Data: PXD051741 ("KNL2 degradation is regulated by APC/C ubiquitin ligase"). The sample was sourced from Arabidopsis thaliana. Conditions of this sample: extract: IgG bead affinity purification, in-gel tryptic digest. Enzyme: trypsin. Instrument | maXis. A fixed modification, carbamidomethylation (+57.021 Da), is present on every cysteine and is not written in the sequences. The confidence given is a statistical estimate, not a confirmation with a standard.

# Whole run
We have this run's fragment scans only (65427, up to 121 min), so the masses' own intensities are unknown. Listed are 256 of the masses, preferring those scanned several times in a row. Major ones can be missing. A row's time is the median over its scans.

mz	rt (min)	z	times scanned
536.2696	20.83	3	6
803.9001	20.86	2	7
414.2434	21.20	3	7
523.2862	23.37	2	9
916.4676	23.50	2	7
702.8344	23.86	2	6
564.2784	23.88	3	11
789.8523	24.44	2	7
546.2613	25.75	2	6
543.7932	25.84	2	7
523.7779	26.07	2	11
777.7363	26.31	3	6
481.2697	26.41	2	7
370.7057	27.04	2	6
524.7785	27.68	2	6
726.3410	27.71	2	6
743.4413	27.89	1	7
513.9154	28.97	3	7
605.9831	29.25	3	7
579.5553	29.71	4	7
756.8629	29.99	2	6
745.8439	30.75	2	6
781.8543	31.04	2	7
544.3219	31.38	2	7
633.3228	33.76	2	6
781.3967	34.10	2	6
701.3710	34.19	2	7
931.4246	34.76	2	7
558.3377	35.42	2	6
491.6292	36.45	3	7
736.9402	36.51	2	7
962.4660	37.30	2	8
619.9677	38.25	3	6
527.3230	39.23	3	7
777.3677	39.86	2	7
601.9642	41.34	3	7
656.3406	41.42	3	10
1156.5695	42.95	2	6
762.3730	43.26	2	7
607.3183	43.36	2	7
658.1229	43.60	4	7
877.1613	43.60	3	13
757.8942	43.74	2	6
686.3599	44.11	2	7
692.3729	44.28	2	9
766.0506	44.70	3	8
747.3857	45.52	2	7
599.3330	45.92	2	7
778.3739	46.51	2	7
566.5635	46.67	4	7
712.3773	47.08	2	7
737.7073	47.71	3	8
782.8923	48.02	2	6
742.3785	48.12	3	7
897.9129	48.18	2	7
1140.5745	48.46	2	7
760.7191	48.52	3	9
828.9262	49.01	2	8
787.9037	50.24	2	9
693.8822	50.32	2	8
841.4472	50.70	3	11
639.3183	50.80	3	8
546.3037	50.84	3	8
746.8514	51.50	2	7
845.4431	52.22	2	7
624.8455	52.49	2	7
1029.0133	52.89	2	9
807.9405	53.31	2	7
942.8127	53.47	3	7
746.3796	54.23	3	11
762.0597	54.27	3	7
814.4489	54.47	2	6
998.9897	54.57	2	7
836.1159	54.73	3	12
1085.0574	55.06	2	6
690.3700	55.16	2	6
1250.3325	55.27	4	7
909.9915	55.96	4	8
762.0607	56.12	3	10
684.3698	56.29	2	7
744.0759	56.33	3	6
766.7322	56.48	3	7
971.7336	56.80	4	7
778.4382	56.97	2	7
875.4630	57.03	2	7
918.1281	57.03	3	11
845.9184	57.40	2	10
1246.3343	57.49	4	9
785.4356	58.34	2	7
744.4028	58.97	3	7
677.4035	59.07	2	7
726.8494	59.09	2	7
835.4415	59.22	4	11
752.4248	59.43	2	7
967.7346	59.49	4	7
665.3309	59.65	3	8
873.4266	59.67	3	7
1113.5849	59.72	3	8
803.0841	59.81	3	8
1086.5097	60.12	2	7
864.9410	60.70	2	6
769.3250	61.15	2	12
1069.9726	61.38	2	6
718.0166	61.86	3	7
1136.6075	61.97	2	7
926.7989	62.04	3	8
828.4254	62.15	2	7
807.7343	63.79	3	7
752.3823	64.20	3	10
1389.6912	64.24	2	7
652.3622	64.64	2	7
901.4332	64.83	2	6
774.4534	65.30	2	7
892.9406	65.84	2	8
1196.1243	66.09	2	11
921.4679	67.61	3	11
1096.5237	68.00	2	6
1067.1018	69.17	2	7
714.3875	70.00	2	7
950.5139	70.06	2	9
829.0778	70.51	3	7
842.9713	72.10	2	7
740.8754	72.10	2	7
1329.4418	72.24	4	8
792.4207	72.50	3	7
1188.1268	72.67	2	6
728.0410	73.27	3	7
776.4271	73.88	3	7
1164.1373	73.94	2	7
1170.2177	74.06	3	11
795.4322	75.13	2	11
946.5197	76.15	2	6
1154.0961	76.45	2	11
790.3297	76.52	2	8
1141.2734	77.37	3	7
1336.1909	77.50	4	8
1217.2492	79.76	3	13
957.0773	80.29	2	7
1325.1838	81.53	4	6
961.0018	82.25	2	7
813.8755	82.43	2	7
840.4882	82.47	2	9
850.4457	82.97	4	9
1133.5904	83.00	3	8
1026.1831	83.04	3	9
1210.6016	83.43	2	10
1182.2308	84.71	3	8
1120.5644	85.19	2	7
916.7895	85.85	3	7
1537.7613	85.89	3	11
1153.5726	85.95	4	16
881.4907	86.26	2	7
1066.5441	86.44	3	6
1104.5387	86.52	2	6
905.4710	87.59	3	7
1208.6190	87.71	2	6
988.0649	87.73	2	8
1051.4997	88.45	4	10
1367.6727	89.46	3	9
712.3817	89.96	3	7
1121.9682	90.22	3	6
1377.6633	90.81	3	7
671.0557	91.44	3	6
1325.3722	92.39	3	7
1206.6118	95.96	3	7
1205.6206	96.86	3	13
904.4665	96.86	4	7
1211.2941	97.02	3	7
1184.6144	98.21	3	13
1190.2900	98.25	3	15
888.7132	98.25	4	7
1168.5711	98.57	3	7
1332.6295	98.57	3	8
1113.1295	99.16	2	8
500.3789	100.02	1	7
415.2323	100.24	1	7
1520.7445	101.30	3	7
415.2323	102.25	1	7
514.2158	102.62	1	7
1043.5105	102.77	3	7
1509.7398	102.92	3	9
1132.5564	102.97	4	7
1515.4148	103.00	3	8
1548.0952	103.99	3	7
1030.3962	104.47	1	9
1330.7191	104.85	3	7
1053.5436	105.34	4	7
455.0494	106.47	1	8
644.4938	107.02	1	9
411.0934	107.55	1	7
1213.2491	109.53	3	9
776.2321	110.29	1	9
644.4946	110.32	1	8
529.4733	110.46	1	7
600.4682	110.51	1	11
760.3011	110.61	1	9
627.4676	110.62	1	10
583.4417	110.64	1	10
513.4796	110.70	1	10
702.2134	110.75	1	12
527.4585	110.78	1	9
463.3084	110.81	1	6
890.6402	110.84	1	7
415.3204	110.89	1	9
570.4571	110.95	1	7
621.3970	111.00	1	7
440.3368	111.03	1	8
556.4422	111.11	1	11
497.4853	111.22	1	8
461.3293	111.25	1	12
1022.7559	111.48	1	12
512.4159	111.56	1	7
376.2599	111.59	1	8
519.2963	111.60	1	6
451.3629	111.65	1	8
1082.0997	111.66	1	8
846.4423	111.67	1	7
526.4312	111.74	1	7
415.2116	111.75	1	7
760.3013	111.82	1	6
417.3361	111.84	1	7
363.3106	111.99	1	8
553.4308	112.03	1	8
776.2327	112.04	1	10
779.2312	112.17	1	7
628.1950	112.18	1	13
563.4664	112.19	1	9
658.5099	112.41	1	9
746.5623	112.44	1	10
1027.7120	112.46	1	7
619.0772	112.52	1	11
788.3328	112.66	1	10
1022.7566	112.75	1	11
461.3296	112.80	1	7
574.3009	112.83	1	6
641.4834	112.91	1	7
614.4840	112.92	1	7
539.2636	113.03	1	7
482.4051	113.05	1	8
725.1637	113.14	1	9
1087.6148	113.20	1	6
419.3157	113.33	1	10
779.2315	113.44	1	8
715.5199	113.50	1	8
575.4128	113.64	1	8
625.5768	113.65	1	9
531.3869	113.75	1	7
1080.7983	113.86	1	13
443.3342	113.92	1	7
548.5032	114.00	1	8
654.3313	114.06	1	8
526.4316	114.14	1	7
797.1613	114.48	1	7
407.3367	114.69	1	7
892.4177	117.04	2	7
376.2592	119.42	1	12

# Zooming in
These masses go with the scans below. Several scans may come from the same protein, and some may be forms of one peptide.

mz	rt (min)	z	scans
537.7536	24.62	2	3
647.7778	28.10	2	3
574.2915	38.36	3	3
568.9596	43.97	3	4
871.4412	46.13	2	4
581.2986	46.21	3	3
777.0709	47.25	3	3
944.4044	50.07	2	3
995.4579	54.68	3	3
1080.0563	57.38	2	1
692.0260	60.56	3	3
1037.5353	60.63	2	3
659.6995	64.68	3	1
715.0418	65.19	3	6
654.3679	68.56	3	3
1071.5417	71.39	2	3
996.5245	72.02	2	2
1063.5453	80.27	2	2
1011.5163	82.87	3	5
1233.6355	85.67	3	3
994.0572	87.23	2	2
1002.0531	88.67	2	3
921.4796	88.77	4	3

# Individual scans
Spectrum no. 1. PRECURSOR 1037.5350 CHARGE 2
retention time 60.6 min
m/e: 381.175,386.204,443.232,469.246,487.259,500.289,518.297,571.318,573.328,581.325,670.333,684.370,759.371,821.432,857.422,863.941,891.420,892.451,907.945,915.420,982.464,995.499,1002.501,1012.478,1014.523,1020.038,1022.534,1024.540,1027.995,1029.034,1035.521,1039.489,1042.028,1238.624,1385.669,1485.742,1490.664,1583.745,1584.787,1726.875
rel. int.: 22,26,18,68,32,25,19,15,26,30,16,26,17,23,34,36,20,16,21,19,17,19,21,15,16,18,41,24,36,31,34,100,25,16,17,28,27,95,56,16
Proposed peptide: TFVGIATFDSTIHFYNLK 0.90
Protein: Protein transport protein SEC24 B (SEC24B, Q9M291) (or a close relative)
Labelled peaks: 500.289 = b5-H2O, 518.297 = b5, 571.318 = b6-H2O, 684.370 = y5, 821.432 = y6, 863.941 = y15^2, 907.945 = b16^2, 1029.034 = p-NH3^2, 1485.742 = y12, 1726.875 = y15

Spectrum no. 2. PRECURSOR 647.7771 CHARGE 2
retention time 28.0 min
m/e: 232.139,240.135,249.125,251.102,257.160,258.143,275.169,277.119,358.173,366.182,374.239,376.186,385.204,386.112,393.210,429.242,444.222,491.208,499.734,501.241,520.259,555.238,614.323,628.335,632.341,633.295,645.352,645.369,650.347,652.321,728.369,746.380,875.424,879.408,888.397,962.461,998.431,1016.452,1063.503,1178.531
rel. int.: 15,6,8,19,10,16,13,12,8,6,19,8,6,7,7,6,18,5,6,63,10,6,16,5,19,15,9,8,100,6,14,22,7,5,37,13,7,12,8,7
Proposed peptide: DYQCNLGPDGR 0.99
Protein: Protein transport protein SEC24 B (SEC24B, Q9M291)
Labelled peaks: 232.139 = y2, 251.102 = a2, 444.222 = y4, 499.734 = y9-H2O^2, 501.241 = y5, 614.323 = y6, 728.369 = y7, 888.397 = y8, 998.431 = y9-H2O, 1016.452 = y9
Apparently also in the isolation window: LDTSELNESQR/2 at m/z 646.31, with 633.295 = y5, 746.380 = y6, 875.424 = y7, 1063.503 = y9, 1178.531 = y10

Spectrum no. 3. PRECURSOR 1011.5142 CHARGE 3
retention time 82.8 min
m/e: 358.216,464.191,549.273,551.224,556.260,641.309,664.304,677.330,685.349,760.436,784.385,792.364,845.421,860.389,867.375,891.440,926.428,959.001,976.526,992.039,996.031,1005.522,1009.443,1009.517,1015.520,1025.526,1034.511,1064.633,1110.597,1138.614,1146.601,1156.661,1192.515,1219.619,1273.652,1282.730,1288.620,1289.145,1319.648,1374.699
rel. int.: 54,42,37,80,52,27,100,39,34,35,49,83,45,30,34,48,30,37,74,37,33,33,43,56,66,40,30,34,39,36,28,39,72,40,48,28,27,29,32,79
Proposed peptide: MLIVPDVQDVYTPLETDVIVQLSECR 0.90
Protein: Protein transport protein SEC24 B (SEC24B, Q9M291)
Labelled peaks: 358.216 = b3, 464.191 = y3, 551.224 = y4, 556.260 = int. PLETD, 664.304 = y5, 792.364 = y6, 891.440 = y7, 1005.522 = p-H2O^3, 1110.597 = b10, 1273.652 = b11, 1288.620 = y22^2, 1319.648 = y11, 1374.699 = b12

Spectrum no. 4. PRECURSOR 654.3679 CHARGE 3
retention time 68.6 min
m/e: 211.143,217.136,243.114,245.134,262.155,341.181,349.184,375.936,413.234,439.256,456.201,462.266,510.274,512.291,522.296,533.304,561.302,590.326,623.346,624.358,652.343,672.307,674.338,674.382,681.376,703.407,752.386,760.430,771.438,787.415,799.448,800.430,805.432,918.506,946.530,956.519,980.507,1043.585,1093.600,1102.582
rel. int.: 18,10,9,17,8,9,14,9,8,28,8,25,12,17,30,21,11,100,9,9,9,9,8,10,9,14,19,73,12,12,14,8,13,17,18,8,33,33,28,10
Proposed peptide: LMVFQSVLPSVGIGALSSR 0.99
Protein: Protein transport protein SEC24 B (SEC24B, Q9M291)
Labelled peaks: 211.143 = int. LP, 217.136 = a2, 245.134 = b2, 262.155 = y2, 341.181 = int. PSVG, 349.184 = y3, 462.266 = y4, 522.296 = y11^2, 533.304 = y5, 590.326 = y6, 703.407 = y7, 760.430 = y8, 787.415 = b7-H2O, 805.432 = b7, 918.506 = b8, 946.530 = y10, 1043.585 = y11, 1102.582 = b10

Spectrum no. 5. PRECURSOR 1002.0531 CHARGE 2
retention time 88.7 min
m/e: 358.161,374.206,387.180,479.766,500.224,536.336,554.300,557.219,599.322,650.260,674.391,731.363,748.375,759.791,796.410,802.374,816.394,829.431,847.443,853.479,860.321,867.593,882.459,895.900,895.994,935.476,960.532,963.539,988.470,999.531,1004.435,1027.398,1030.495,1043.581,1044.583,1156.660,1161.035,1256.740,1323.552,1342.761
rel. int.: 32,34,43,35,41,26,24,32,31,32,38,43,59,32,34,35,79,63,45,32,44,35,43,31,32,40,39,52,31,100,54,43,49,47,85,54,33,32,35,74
Proposed peptide: [Delta:H(2)C(2)]-LM[Oxidation]VFQSVLPSVGIGALSSR 0.30
Protein: Protein transport protein SEC24 B (SEC24B, Q9M291), if the peptide is right
Labelled peaks: 748.375 = b6, 829.431 = b7-H2O, 847.443 = b7, 960.532 = b8, 1043.581 = y11, 1156.660 = y12, 1342.761 = y14

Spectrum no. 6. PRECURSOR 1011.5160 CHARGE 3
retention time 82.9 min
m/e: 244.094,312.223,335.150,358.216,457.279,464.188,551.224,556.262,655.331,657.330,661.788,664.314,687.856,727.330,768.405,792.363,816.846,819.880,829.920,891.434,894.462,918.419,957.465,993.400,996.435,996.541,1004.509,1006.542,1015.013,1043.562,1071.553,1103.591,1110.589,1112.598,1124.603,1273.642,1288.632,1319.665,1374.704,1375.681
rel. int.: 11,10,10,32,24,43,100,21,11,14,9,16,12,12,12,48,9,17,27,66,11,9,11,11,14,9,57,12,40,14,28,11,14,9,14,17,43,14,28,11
The same precursor as scan 3 and at about the same time. Recurring here: that scan's b12, y3, y4, y5, y6, y7, y11 and y22^2.
Proposed peptide: MLIVPDVQDVYTPLETDVIVQLSECR 0.99
Protein: Protein transport protein SEC24 B (SEC24B, Q9M291)
Labelled peaks: 244.094 = int. QD, 335.150 = y2, 358.216 = b3, 457.279 = b4, 464.188 = y3, 551.224 = y4, 556.262 = int. PLETD, 655.331 = int. PLETDV, 664.314 = y5, 792.363 = y6, 829.920 = y14^2, 891.434 = y7, 1004.509 = y8, 1103.591 = y9, 1110.589 = b10, 1273.642 = b11, 1288.632 = y22^2, 1319.665 = y11, 1374.704 = b12

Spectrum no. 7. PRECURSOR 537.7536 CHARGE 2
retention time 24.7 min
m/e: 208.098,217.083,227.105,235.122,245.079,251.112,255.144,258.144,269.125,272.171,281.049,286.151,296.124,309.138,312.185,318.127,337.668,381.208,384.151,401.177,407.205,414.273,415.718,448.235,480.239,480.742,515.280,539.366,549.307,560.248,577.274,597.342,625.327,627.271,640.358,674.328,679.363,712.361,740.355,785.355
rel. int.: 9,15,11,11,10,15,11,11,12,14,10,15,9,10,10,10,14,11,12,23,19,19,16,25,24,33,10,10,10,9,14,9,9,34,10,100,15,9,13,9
Proposed peptide: DERPELCR 0.99
Protein: Protein transport protein SEC24 B (SEC24B, Q9M291) (or a close relative)
Labelled peaks: 217.083 = a2, 245.079 = b2, 286.151 = int. ER, 337.668 = y5^2, 384.151 = b3-NH3, 401.177 = b3, 407.205 = y6-NH3^2, 415.718 = y6^2, 448.235 = y3, 480.239 = y7^2, 560.248 = y4-NH3, 577.274 = y4, 627.271 = b5, 674.328 = y5, 712.361 = a6, 740.355 = b6

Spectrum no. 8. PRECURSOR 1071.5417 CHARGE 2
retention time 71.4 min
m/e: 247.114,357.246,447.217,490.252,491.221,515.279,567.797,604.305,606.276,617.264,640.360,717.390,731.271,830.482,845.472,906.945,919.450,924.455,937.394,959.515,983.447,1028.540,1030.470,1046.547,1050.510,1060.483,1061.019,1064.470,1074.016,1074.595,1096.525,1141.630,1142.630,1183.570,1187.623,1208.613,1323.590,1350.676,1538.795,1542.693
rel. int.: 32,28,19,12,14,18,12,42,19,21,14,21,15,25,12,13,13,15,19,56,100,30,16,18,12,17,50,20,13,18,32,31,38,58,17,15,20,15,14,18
Proposed peptide: [Gln->pyro-Glu]-QHLEILLESIPTM[Oxidation]FQESK 0.90
Protein: Protein transport protein SEC24 B (SEC24B, Q9M291)
Labelled peaks: 491.221 = b4, 604.305 = b5, 717.390 = b6, 830.482 = b7, 919.450 = y8-CH4SO, 959.515 = b8, 983.447 = y8, 1028.540 = b9-H2O, 1046.547 = b9, 1096.525 = y9, 1141.630 = b10-H2O, 1142.630 = b10-H2O 13C, 1183.570 = y10

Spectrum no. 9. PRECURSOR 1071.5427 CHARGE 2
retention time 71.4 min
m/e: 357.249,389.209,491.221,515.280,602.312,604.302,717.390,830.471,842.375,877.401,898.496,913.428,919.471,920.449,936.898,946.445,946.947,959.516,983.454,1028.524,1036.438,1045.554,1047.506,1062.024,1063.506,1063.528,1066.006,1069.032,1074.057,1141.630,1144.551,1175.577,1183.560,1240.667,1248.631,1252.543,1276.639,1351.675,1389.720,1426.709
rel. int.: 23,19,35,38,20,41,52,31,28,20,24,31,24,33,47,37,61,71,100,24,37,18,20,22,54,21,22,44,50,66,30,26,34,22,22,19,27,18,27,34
The same precursor as scan 8 and at about the same time. The peaks in common include scan 8's b4, b5, b6, b7, b8, y8 and y10.
Proposed peptide: [Gln->pyro-Glu]-QHLEILLESIPTM[Oxidation]FQESK 0.90
Protein: Protein transport protein SEC24 B (SEC24B, Q9M291)
Labelled peaks: 491.221 = b4, 604.302 = b5, 717.390 = b6, 830.471 = b7, 959.516 = b8, 983.454 = y8, 1028.524 = b9-H2O, 1141.630 = b10-H2O, 1183.560 = y10

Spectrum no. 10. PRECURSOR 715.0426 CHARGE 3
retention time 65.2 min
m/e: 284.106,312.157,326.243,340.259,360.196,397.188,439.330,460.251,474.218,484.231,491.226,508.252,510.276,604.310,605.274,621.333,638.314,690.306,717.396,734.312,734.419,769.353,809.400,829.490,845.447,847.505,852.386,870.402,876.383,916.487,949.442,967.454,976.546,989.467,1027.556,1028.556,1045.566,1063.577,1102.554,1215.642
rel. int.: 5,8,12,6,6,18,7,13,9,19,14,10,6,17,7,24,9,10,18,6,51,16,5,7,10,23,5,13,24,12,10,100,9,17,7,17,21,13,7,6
Proposed peptide: QHLEILLESIPTMFQESK 0.99
Protein: Protein transport protein SEC24 B (SEC24B, Q9M291)
Labelled peaks: 340.259 = int. ILL, 474.218 = y4-NH3, 484.231 = y8^2, 491.226 = b4-NH3, 508.252 = b4, 604.310 = b5-NH3, 605.274 = int. PTMFQ, 621.333 = b5, 638.314 = y5, 717.396 = b6-NH3, 734.312 = int. PTMFQE, 734.419 = b6, 769.353 = y6, 829.490 = b7-H2O, 847.505 = b7, 852.386 = y7-H2O, 870.402 = y7, 949.442 = y8-H2O, 967.454 = y8, 976.546 = b8, 1045.566 = b9-H2O, 1063.577 = b9

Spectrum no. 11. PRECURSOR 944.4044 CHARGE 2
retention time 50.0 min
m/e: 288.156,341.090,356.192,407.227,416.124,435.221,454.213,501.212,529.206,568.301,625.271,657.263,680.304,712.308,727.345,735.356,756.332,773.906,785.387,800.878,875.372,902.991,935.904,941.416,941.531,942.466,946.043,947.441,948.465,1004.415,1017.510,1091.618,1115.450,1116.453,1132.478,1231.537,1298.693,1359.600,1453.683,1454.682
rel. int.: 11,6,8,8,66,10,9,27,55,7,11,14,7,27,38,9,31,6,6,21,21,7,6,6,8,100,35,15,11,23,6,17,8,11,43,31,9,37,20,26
Proposed peptide: CSQ[Ammonia-loss]GIQVQEYSGNFCK 0.75
Protein: Protein transport protein SEC24 B (SEC24B, Q9M291) (or a close relative), if the peptide is right
Labelled peaks: 341.090 = b3-H2O, 356.192 = int. QVQ, 416.124 = b4, 454.213 = y3, 501.212 = a5, 529.206 = b5, 625.271 = y5, 657.263 = b6, 680.304 = y11^2, 712.308 = y6, 756.332 = b7, 875.372 = y7, 935.904 = p-NH3^2, 1004.415 = y8, 1115.450 = y9-NH3, 1132.478 = y9, 1231.537 = y10, 1359.600 = y11, 1454.682 = y12-H2O

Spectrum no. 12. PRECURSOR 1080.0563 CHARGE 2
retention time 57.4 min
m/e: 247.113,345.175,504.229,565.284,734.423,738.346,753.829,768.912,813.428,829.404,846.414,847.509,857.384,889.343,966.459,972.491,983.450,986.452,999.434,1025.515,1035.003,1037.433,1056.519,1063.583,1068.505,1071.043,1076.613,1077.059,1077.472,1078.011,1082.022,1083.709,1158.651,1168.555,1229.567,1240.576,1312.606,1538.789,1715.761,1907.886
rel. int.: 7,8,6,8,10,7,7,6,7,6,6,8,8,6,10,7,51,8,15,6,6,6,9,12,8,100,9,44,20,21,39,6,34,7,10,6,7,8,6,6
Against scan 10, the neutral mass is about 15.99 Da heavier. The peaks in common include that scan's b6, b7 and b9. Moved by the same mass: that scan's y8 to 983.450.
Proposed peptide: QHLEILLESIPTM[Oxidation]FQESK 0.90
Protein: Protein transport protein SEC24 B (SEC24B, Q9M291)
Labelled peaks: 345.175 = y3-H2O, 734.423 = b6, 847.509 = b7, 983.450 = y8, 1063.583 = b9, 1071.043 = p-H2O^2, 1158.651 = b10-H2O, 1312.606 = y11, 1538.789 = y13

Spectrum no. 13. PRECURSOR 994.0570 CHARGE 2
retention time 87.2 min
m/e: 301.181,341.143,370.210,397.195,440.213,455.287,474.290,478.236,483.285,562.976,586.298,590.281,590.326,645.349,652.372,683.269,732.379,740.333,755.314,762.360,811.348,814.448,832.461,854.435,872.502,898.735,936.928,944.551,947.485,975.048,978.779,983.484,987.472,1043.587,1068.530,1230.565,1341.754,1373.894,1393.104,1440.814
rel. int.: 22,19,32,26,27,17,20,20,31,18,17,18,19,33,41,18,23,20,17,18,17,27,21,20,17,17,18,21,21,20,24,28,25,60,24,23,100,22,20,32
Proposed peptide: [Delta:H(2)C(2)]-LMVFQSVLPSVGIGALSSR 0.40
Protein: Protein transport protein SEC24 B (SEC24B, Q9M291), if the peptide is right
Labelled peaks: 370.210 = b3, 590.326 = y6, 645.349 = b5, 732.379 = b6, 1043.587 = y11

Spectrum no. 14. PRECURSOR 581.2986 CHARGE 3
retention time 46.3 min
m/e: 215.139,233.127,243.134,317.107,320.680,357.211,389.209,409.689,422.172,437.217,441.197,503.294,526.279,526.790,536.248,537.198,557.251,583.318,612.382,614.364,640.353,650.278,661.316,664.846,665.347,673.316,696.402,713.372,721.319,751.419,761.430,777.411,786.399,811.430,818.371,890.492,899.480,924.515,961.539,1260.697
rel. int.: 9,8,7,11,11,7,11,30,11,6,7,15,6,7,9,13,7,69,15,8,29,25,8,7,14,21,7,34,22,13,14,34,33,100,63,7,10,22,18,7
Proposed peptide: RIPTDIDLPAIDCDK 0.99
Protein: Protein transport protein SEC24 B (SEC24B, Q9M291)
Labelled peaks: 409.689 = y7^2, 422.172 = y3, 537.198 = y4, 583.318 = b5, 650.278 = y5, 696.402 = b6, 721.319 = y6, 811.430 = b7, 818.371 = y7, 924.515 = b8
Apparently also in the isolation window: NSDLKDILPYGFAIHHAGLSR/4 at m/z 581.81, with 317.107 = b3, 503.294 = y5, 640.353 = y6, 673.316 = b6, 777.411 = y7, 786.399 = b7, 890.492 = y8, 899.480 = b8, 961.539 = y9

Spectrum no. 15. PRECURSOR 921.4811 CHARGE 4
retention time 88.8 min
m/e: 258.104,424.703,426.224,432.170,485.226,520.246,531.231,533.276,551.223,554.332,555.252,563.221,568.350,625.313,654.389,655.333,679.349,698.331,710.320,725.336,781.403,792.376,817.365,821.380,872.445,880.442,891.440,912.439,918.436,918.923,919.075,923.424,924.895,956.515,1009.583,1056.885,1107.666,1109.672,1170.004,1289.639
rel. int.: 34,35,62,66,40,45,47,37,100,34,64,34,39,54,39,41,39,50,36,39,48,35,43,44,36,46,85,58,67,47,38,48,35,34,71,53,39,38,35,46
Compared with scan 6, the neutral mass is about 650.37 Da heavier. Shared peaks include scan 6's y4, y6 and y7. Moved by the same mass: that scan's b4 to 1107.666 (b10 here).
Proposed peptide: ALQQPLMLIVPDVQDVYTPLETDVIVQLSECR 0.60
Protein: Protein transport protein SEC24 B (SEC24B, Q9M291), if the peptide is right
Labelled peaks: 551.223 = y4, 781.403 = y13^2, 792.376 = y6, 880.442 = y15^2, 891.440 = y7, 1107.666 = b10

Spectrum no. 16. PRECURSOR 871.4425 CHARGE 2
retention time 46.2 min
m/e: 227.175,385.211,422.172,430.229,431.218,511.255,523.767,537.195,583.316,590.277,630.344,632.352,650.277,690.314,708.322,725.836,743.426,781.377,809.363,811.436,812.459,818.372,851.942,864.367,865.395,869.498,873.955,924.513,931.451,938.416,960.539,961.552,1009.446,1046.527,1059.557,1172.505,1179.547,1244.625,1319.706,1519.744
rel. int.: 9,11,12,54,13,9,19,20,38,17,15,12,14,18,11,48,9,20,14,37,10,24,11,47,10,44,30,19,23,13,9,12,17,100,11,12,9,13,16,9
Same neutral mass as scan 14, at another charge and at about the same time. Shared peaks include scan 14's b5, b7, b8, y3, y4, y5 and y7.
Proposed peptide: RIPTDIDLPAIDCDK 0.90
Protein: Protein transport protein SEC24 B (SEC24B, Q9M291)
Labelled peaks: 422.172 = y3, 537.195 = y4, 583.316 = b5, 650.277 = y5, 811.436 = b7, 818.372 = y7, 924.513 = b8, 931.451 = y8

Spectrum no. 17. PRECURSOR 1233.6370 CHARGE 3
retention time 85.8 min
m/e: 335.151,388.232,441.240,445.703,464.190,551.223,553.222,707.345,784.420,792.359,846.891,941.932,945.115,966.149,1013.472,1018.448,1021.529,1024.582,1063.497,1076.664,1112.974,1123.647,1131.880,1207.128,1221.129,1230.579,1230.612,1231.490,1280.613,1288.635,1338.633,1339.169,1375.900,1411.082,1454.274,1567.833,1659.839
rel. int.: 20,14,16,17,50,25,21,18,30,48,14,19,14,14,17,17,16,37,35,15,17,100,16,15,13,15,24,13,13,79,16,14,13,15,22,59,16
Compared with scan 6, this peptide measures about 666.36 Da heavier. Recurring here: that scan's y2, y3, y4, y6 and y22^2. Moved by the same mass: that scan's b3 to 1024.582 (b9 here), b4 to 1123.647 (b10 here).
Proposed peptide: ALQQPLM[Oxidation]LIVPDVQDVYTPLETDVIVQLSECR 0.60
Protein: Protein transport protein SEC24 B (SEC24B, Q9M291), if the peptide is right
Labelled peaks: 335.151 = y2, 441.240 = b4, 464.190 = y3, 551.223 = y4, 792.359 = y6, 1024.582 = b9, 1123.647 = b10, 1288.635 = y22^2

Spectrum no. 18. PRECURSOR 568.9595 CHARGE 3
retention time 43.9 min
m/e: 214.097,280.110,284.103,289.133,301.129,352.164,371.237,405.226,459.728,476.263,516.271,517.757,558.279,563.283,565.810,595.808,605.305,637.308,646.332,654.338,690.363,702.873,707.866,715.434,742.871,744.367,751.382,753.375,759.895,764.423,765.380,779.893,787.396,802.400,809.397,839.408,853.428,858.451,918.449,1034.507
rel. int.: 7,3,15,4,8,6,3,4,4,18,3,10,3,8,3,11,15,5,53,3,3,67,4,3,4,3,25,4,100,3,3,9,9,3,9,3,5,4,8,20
Proposed peptide: WNITRPQGFEAVMR 0.99
Protein: Protein transport protein SEC24 B (SEC24B, Q9M291) (or a close relative)
Labelled peaks: 284.103 = b2-NH3, 289.133 = y2-NH3, 301.129 = b2, 371.237 = int. ITR, 405.226 = y3, 476.263 = y4, 517.757 = y9^2, 563.283 = p-NH3^3, 595.808 = y10^2, 605.305 = y5, 646.332 = y11^2, 654.338 = b5-NH3, 702.873 = y12^2, 751.382 = b6-NH3, 759.895 = y13^2, 809.397 = y7, 1034.507 = y9

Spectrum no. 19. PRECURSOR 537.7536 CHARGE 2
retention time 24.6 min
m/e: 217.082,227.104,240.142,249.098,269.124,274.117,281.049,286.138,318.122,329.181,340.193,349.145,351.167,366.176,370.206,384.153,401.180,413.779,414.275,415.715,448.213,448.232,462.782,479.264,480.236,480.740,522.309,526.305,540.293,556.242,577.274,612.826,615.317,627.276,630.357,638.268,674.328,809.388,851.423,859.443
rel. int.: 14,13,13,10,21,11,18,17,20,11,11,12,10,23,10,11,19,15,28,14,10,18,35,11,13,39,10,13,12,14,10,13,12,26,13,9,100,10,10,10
The same precursor as scan 7 and at about the same time. Shared peaks include that scan's b3, b5, y3, y4, y5, y6^2 and y7^2.
Proposed peptide: DERPELCR 0.99
Protein: Protein transport protein SEC24 B (SEC24B, Q9M291) (or a close relative)
Labelled peaks: 217.082 = a2, 318.122 = y2-NH3, 384.153 = b3-NH3, 401.180 = b3, 415.715 = y6^2, 448.232 = y3, 480.236 = y7^2, 577.274 = y4, 627.276 = b5, 674.328 = y5

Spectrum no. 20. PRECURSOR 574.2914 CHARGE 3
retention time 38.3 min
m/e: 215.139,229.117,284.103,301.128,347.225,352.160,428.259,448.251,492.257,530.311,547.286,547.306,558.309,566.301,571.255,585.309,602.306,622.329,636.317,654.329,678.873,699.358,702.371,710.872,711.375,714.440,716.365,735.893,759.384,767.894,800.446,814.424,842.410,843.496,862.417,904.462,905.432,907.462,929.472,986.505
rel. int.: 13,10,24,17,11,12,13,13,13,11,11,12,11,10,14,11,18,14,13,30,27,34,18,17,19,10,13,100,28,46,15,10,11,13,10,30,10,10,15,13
Against scan 18, the neutral mass is about 16.00 Da heavier. The peaks in common include scan 18's b2. Moved by the same mass, divided by the ion's charge: scan 18's y4 to 492.257, y11^2 to 654.329, y12^2 to 710.872, y13^2 to 767.894.
Proposed peptide: WNITRPQGFEAVM[Oxidation]R 0.90
Protein: Protein transport protein SEC24 B (SEC24B, Q9M291) (or a close relative)
Labelled peaks: 284.103 = b2-NH3, 301.128 = b2, 428.259 = y4-CH4SO, 492.257 = y4, 622.329 = y11-CH4SO^2, 654.329 = y11^2, 678.873 = y12-CH4SO^2, 710.872 = y12^2, 711.375 = y12^2 13C, 735.893 = y13-CH4SO^2, 759.384 = y13-NH3^2, 767.894 = y13^2, 986.505 = y9-CH4SO

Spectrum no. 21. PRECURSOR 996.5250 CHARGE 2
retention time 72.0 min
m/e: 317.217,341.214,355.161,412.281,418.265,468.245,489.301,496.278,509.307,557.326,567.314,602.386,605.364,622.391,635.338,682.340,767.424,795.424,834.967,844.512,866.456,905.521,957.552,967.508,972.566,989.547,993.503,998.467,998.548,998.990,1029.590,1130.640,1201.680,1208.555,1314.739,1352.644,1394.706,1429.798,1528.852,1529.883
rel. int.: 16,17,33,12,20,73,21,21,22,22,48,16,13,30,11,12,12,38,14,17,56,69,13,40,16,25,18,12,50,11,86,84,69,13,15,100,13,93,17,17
Proposed peptide: VLNLSIPCTNMLSNLFR 0.60
Protein: Protein transport protein SEC24 B (SEC24B, Q9M291), if the peptide is right
Labelled peaks: 509.307 = b5-H2O, 622.391 = b6-H2O, 998.548 = b9, 1352.644 = y11

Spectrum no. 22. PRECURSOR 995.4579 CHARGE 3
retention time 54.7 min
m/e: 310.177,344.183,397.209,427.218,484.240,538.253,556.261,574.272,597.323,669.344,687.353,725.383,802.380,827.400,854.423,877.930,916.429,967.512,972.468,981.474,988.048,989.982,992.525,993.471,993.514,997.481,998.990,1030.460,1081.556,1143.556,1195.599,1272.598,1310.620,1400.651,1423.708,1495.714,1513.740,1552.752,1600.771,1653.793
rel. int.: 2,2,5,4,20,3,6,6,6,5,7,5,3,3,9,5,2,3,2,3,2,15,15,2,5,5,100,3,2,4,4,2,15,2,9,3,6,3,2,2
Proposed peptide: HDDKLQDGAECGFQCALLYTTISGER 0.60
Protein: Protein transport protein SEC24 B (SEC24B, Q9M291), if the peptide is right
Labelled peaks: no ion series assigned

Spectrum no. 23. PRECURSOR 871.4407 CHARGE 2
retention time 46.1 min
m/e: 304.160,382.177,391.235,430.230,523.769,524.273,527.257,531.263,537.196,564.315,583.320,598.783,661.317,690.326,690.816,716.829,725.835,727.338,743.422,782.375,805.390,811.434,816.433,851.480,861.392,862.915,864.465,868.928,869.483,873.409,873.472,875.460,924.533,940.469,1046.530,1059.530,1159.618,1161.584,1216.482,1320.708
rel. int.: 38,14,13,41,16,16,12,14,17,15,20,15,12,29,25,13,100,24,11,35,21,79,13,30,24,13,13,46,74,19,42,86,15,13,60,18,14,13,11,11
Same precursor as scan 16 and at about the same time. The peaks in common include scan 16's b5, b7, b8 and y4.
Proposed peptide: RIPTDIDLPAIDCDK 0.90
Protein: Protein transport protein SEC24 B (SEC24B, Q9M291)
Labelled peaks: 537.196 = y4, 583.320 = b5, 811.434 = b7, 862.915 = p-NH3^2, 924.533 = b8, 1320.708 = b12

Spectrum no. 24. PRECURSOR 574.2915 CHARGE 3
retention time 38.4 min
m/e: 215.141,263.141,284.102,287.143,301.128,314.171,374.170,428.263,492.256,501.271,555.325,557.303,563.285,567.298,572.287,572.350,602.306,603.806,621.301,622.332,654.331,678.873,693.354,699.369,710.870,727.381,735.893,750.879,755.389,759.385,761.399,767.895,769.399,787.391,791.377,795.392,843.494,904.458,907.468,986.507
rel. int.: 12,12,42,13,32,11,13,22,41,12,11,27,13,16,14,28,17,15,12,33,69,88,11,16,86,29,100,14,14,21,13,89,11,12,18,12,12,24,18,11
The same precursor as scan 20 and at about the same time. Recurring here: scan 20's b2, y4, y11^2, y12^2 and y13^2.
Proposed peptide: WNITRPQGFEAVM[Oxidation]R 0.90
Protein: Protein transport protein SEC24 B (SEC24B, Q9M291) (or a close relative)
Labelled peaks: 284.102 = b2-NH3, 301.128 = b2, 428.263 = y4-CH4SO, 492.256 = y4, 557.303 = y5-CH4SO, 603.806 = y10^2, 621.301 = y5, 622.332 = y11-CH4SO^2, 654.331 = y11^2, 678.873 = y12-CH4SO^2, 710.870 = y12^2, 735.893 = y13-CH4SO^2, 759.385 = y13-NH3^2, 767.895 = y13^2, 986.507 = y9-CH4SO

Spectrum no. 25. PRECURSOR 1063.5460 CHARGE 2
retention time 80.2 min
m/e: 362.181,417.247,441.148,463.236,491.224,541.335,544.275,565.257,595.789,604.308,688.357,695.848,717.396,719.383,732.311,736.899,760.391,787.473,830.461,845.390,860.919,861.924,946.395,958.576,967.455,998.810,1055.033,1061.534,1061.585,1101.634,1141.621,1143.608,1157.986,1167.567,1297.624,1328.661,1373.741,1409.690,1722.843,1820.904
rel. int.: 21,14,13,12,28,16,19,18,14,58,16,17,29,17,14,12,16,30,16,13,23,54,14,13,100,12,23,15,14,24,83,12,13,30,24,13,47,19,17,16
Against scan 8, this peptide measures about 15.99 Da lighter. The peaks in common include that scan's b4, b5 and b6. Moved by the same mass: that scan's y8 to 967.455, y10 to 1167.567.
Proposed peptide: [Gln->pyro-Glu]-QHLEILLESIPTMFQESK 0.90
Protein: Protein transport protein SEC24 B (SEC24B, Q9M291)
Labelled peaks: 362.181 = b3, 491.224 = b4, 604.308 = b5, 717.396 = b6, 967.455 = y8, 1055.033 = p-NH3^2, 1141.621 = b10-H2O, 1167.567 = y10, 1409.690 = y12

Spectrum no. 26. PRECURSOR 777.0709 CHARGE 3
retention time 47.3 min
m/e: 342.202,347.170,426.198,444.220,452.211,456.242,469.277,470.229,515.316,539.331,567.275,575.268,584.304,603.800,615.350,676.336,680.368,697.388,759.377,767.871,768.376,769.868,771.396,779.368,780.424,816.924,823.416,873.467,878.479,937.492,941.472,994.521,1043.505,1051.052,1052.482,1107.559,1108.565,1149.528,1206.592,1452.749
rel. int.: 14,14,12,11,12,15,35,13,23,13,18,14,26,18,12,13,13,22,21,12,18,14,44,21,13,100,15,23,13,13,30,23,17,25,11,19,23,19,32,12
Proposed peptide: IDLNQIPRPGSSSSPIVYETR 0.90
Protein: Protein transport protein SEC24 B (SEC24B, Q9M291)
Labelled peaks: 342.202 = b3, 456.242 = b4, 469.277 = int. LNQI, 567.275 = b5-NH3, 584.304 = b5, 680.368 = b6-NH3, 697.388 = b6, 759.377 = y14-H2O^2, 771.396 = p-NH3^3, 780.424 = y6, 816.924 = y15^2, 823.416 = b16-NH3^2, 873.467 = y16^2, 937.492 = y17^2, 994.521 = y18^2, 1051.052 = y19^2, 1108.565 = y20^2, 1452.749 = b14

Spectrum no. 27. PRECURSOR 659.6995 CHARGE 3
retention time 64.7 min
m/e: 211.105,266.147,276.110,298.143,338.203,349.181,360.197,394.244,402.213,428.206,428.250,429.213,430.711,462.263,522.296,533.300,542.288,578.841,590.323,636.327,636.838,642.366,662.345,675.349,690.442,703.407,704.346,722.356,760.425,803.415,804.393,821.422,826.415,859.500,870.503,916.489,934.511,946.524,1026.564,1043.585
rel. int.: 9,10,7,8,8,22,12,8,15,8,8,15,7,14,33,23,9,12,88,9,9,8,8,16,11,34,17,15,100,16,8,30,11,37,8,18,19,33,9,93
Against scan 4, this peptide measures about 15.99 Da heavier. The peaks in common include that scan's y4, y5, y6, y7, y8, y10, y11 and y11^2. Moved by the same mass: that scan's b7 to 821.422, b8 to 934.511.
Proposed peptide: LM[Oxidation]VFQSVLPSVGIGALSSR 0.99
Protein: Protein transport protein SEC24 B (SEC24B, Q9M291)
Labelled peaks: 349.181 = y3, 360.197 = b3, 428.250 = int. QSVL, 462.263 = y4, 522.296 = y11^2, 533.300 = y5, 578.841 = y12^2, 590.323 = y6, 703.407 = y7, 704.346 = b6-H2O, 722.356 = b6, 760.425 = y8, 803.415 = b7-H2O, 804.393 = b7-NH3, 821.422 = b7, 859.500 = y9, 870.503 = b8-CH4SO, 916.489 = b8-H2O, 934.511 = b8, 946.524 = y10, 1026.564 = y11-NH3, 1043.585 = y11

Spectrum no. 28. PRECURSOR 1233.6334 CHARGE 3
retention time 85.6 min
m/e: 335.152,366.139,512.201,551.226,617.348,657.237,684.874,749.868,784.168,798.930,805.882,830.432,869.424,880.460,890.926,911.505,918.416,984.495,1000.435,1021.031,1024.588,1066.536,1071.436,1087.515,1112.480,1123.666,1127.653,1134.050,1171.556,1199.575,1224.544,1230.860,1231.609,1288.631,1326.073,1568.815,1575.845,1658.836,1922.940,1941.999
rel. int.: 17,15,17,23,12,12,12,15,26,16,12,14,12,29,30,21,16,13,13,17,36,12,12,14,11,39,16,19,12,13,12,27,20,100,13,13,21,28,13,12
Relative to scan 6, this peptide measures about 666.35 Da heavier. Shared peaks include that scan's y2, y4 and y22^2. Shifted by that mass: scan 6's b3 to 1024.588 (b9 here).
Proposed peptide: ALQQPLM[Oxidation]LIVPDVQDVYTPLETDVIVQLSECR 0.90
Protein: Protein transport protein SEC24 B (SEC24B, Q9M291)
Labelled peaks: 335.152 = y2, 551.226 = y4, 880.460 = y15^2, 911.505 = b8, 1024.588 = b9, 1123.666 = b10, 1231.609 = y21-NH3^2, 1288.631 = y22^2, 1658.836 = y14, 1922.940 = y16

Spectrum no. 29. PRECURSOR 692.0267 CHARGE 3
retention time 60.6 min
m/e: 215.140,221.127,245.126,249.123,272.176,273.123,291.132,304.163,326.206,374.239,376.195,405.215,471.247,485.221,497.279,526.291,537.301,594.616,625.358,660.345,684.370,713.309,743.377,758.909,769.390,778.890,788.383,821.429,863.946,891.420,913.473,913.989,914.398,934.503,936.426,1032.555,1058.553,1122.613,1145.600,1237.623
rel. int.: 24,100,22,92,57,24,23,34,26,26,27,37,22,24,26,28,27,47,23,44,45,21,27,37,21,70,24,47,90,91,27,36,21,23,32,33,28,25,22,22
The same neutral mass as scan 1, in a different charge state and at about the same time. The peaks in common include scan 1's y5, y6 and y15^2.
Proposed peptide: TFVGIATFDSTIHFYNLK 0.99
Protein: Protein transport protein SEC24 B (SEC24B, Q9M291) (or a close relative)
Labelled peaks: 215.140 = int. TI, 221.127 = a2, 249.123 = b2, 304.163 = int. FVG, 374.239 = y3, 405.215 = b4, 537.301 = y4, 684.370 = y5, 743.377 = y12^2, 769.390 = b14^2, 778.890 = y13^2, 821.429 = y6, 863.946 = y15^2, 913.473 = y16^2, 934.503 = y7, 1122.613 = y9, 1237.623 = y10

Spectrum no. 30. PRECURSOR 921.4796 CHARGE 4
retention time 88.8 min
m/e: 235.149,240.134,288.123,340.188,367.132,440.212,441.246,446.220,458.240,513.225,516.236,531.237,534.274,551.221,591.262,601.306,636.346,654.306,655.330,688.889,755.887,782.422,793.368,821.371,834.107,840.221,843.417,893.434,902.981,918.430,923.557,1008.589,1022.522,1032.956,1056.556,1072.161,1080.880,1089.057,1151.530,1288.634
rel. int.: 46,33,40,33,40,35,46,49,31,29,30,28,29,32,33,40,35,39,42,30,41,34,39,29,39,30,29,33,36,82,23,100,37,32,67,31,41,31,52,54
Relative to scan 28, this peptide measures about 15.99 Da lighter. The peaks in common include that scan's y4 and y22^2. Shifted by that mass: that scan's b9 to 1008.589.
Proposed peptide: ALQQPLMLIVPDVQDVYTPLETDVIVQLSECR 0.60
Protein: Protein transport protein SEC24 B (SEC24B, Q9M291), if the peptide is right
Labelled peaks: 340.188 = int. PLE, 440.212 = int. PDVQ, 441.246 = b4, 446.220 = y7^2, 551.221 = y4, 601.306 = y10-NH3^2, 654.306 = int. PDVQDV, 655.330 = int. PLETDV, 782.422 = b7, 1008.589 = b9, 1288.634 = y22^2

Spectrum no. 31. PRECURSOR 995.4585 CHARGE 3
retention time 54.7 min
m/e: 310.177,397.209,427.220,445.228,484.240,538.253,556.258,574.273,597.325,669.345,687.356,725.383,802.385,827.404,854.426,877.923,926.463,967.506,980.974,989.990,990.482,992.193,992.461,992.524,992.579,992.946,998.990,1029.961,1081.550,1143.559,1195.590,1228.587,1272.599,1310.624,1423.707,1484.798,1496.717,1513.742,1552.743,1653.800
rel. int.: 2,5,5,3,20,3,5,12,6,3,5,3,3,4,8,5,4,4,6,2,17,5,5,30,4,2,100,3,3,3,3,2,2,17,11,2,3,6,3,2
Proposed peptide: HDDKLQDGAECGFQCALLYTTISGER 0.60
Protein: Protein transport protein SEC24 B (SEC24B, Q9M291), if the peptide is right
Labelled peaks: 926.463 = y8, 1029.961 = b18^2

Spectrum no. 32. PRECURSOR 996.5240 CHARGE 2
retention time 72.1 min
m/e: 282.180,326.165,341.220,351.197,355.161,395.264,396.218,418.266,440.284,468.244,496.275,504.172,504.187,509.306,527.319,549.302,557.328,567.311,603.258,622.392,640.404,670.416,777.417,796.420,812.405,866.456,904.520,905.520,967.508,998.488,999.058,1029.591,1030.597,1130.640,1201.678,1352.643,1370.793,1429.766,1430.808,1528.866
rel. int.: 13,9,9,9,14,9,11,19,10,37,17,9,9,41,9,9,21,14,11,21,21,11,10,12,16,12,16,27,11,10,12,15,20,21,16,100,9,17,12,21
Proposed peptide: VLNLSIPCTNMLSNLFR 0.60
Protein: Protein transport protein SEC24 B (SEC24B, Q9M291), if the peptide is right
Labelled peaks: 341.220 = int. LNL, 440.284 = b4, 509.306 = b5-H2O, 527.319 = b5, 622.392 = b6-H2O, 640.404 = b6, 1352.643 = y11

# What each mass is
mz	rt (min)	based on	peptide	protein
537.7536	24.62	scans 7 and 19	DERPELCR	SEC24B (or a close relative)
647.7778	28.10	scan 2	DYQCNLGPDGR	SEC24B
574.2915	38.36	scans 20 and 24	WNITRPQGFEAVM[Oxidation]R	SEC24B (or a close relative)
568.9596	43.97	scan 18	WNITRPQGFEAVMR	SEC24B (or a close relative)
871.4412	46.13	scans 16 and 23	RIPTDIDLPAIDCDK	SEC24B
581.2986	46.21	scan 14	RIPTDIDLPAIDCDK	SEC24B
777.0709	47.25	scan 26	IDLNQIPRPGSSSSPIVYETR	SEC24B
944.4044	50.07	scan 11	CSQ[Ammonia-loss]GIQVQEYSGNFCK (uncertain)	SEC24B (or a close relative), if the peptide is right
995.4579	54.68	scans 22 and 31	HDDKLQDGAECGFQCALLYTTISGER (uncertain)	SEC24B, if the peptide is right
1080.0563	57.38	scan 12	QHLEILLESIPTM[Oxidation]FQESK	SEC24B
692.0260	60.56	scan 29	TFVGIATFDSTIHFYNLK	SEC24B (or a close relative)
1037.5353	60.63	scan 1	TFVGIATFDSTIHFYNLK	SEC24B (or a close relative)
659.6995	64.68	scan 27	LM[Oxidation]VFQSVLPSVGIGALSSR	SEC24B
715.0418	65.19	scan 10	QHLEILLESIPTMFQESK	SEC24B
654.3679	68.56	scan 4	LMVFQSVLPSVGIGALSSR	SEC24B
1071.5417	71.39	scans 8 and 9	[Gln->pyro-Glu]-QHLEILLESIPTM[Oxidation]FQESK	SEC24B
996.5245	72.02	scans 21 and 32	VLNLSIPCTNMLSNLFR (uncertain)	SEC24B, if the peptide is right
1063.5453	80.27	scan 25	[Gln->pyro-Glu]-QHLEILLESIPTMFQESK	SEC24B
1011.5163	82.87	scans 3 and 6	MLIVPDVQDVYTPLETDVIVQLSECR	SEC24B
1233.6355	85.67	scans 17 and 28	ALQQPLM[Oxidation]LIVPDVQDVYTPLETDVIVQLSECR	SEC24B
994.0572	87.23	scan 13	[Delta:H(2)C(2)]-LMVFQSVLPSVGIGALSSR (only a guess)	SEC24B, if the peptide is right
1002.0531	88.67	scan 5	[Delta:H(2)C(2)]-LM[Oxidation]VFQSVLPSVGIGALSSR (only a guess)	SEC24B, if the peptide is right
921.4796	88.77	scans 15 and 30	ALQQPLMLIVPDVQDVYTPLETDVIVQLSECR (uncertain)	SEC24B, if the peptide is right

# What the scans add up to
- Scans 1, 2, 3, 4, 6, 7, 8, 9, 10, 12, 14, 16, 18, 19, 20, 23, 24, 25, 26, 27, 28 and 29: 10 peptides of Protein transport protein SEC24 B (SEC24B, Q9M291). These scans cover residues 334-354, 467-477, 482-489, 546-563, 565-614, 638-656, 743-756 and 775-789 of its 1096 residues. 3 of the peptides could also come from a close relative. Scans 5, 11, 13, 15, 17, 21, 22, 30, 31 and 32 may belong here too.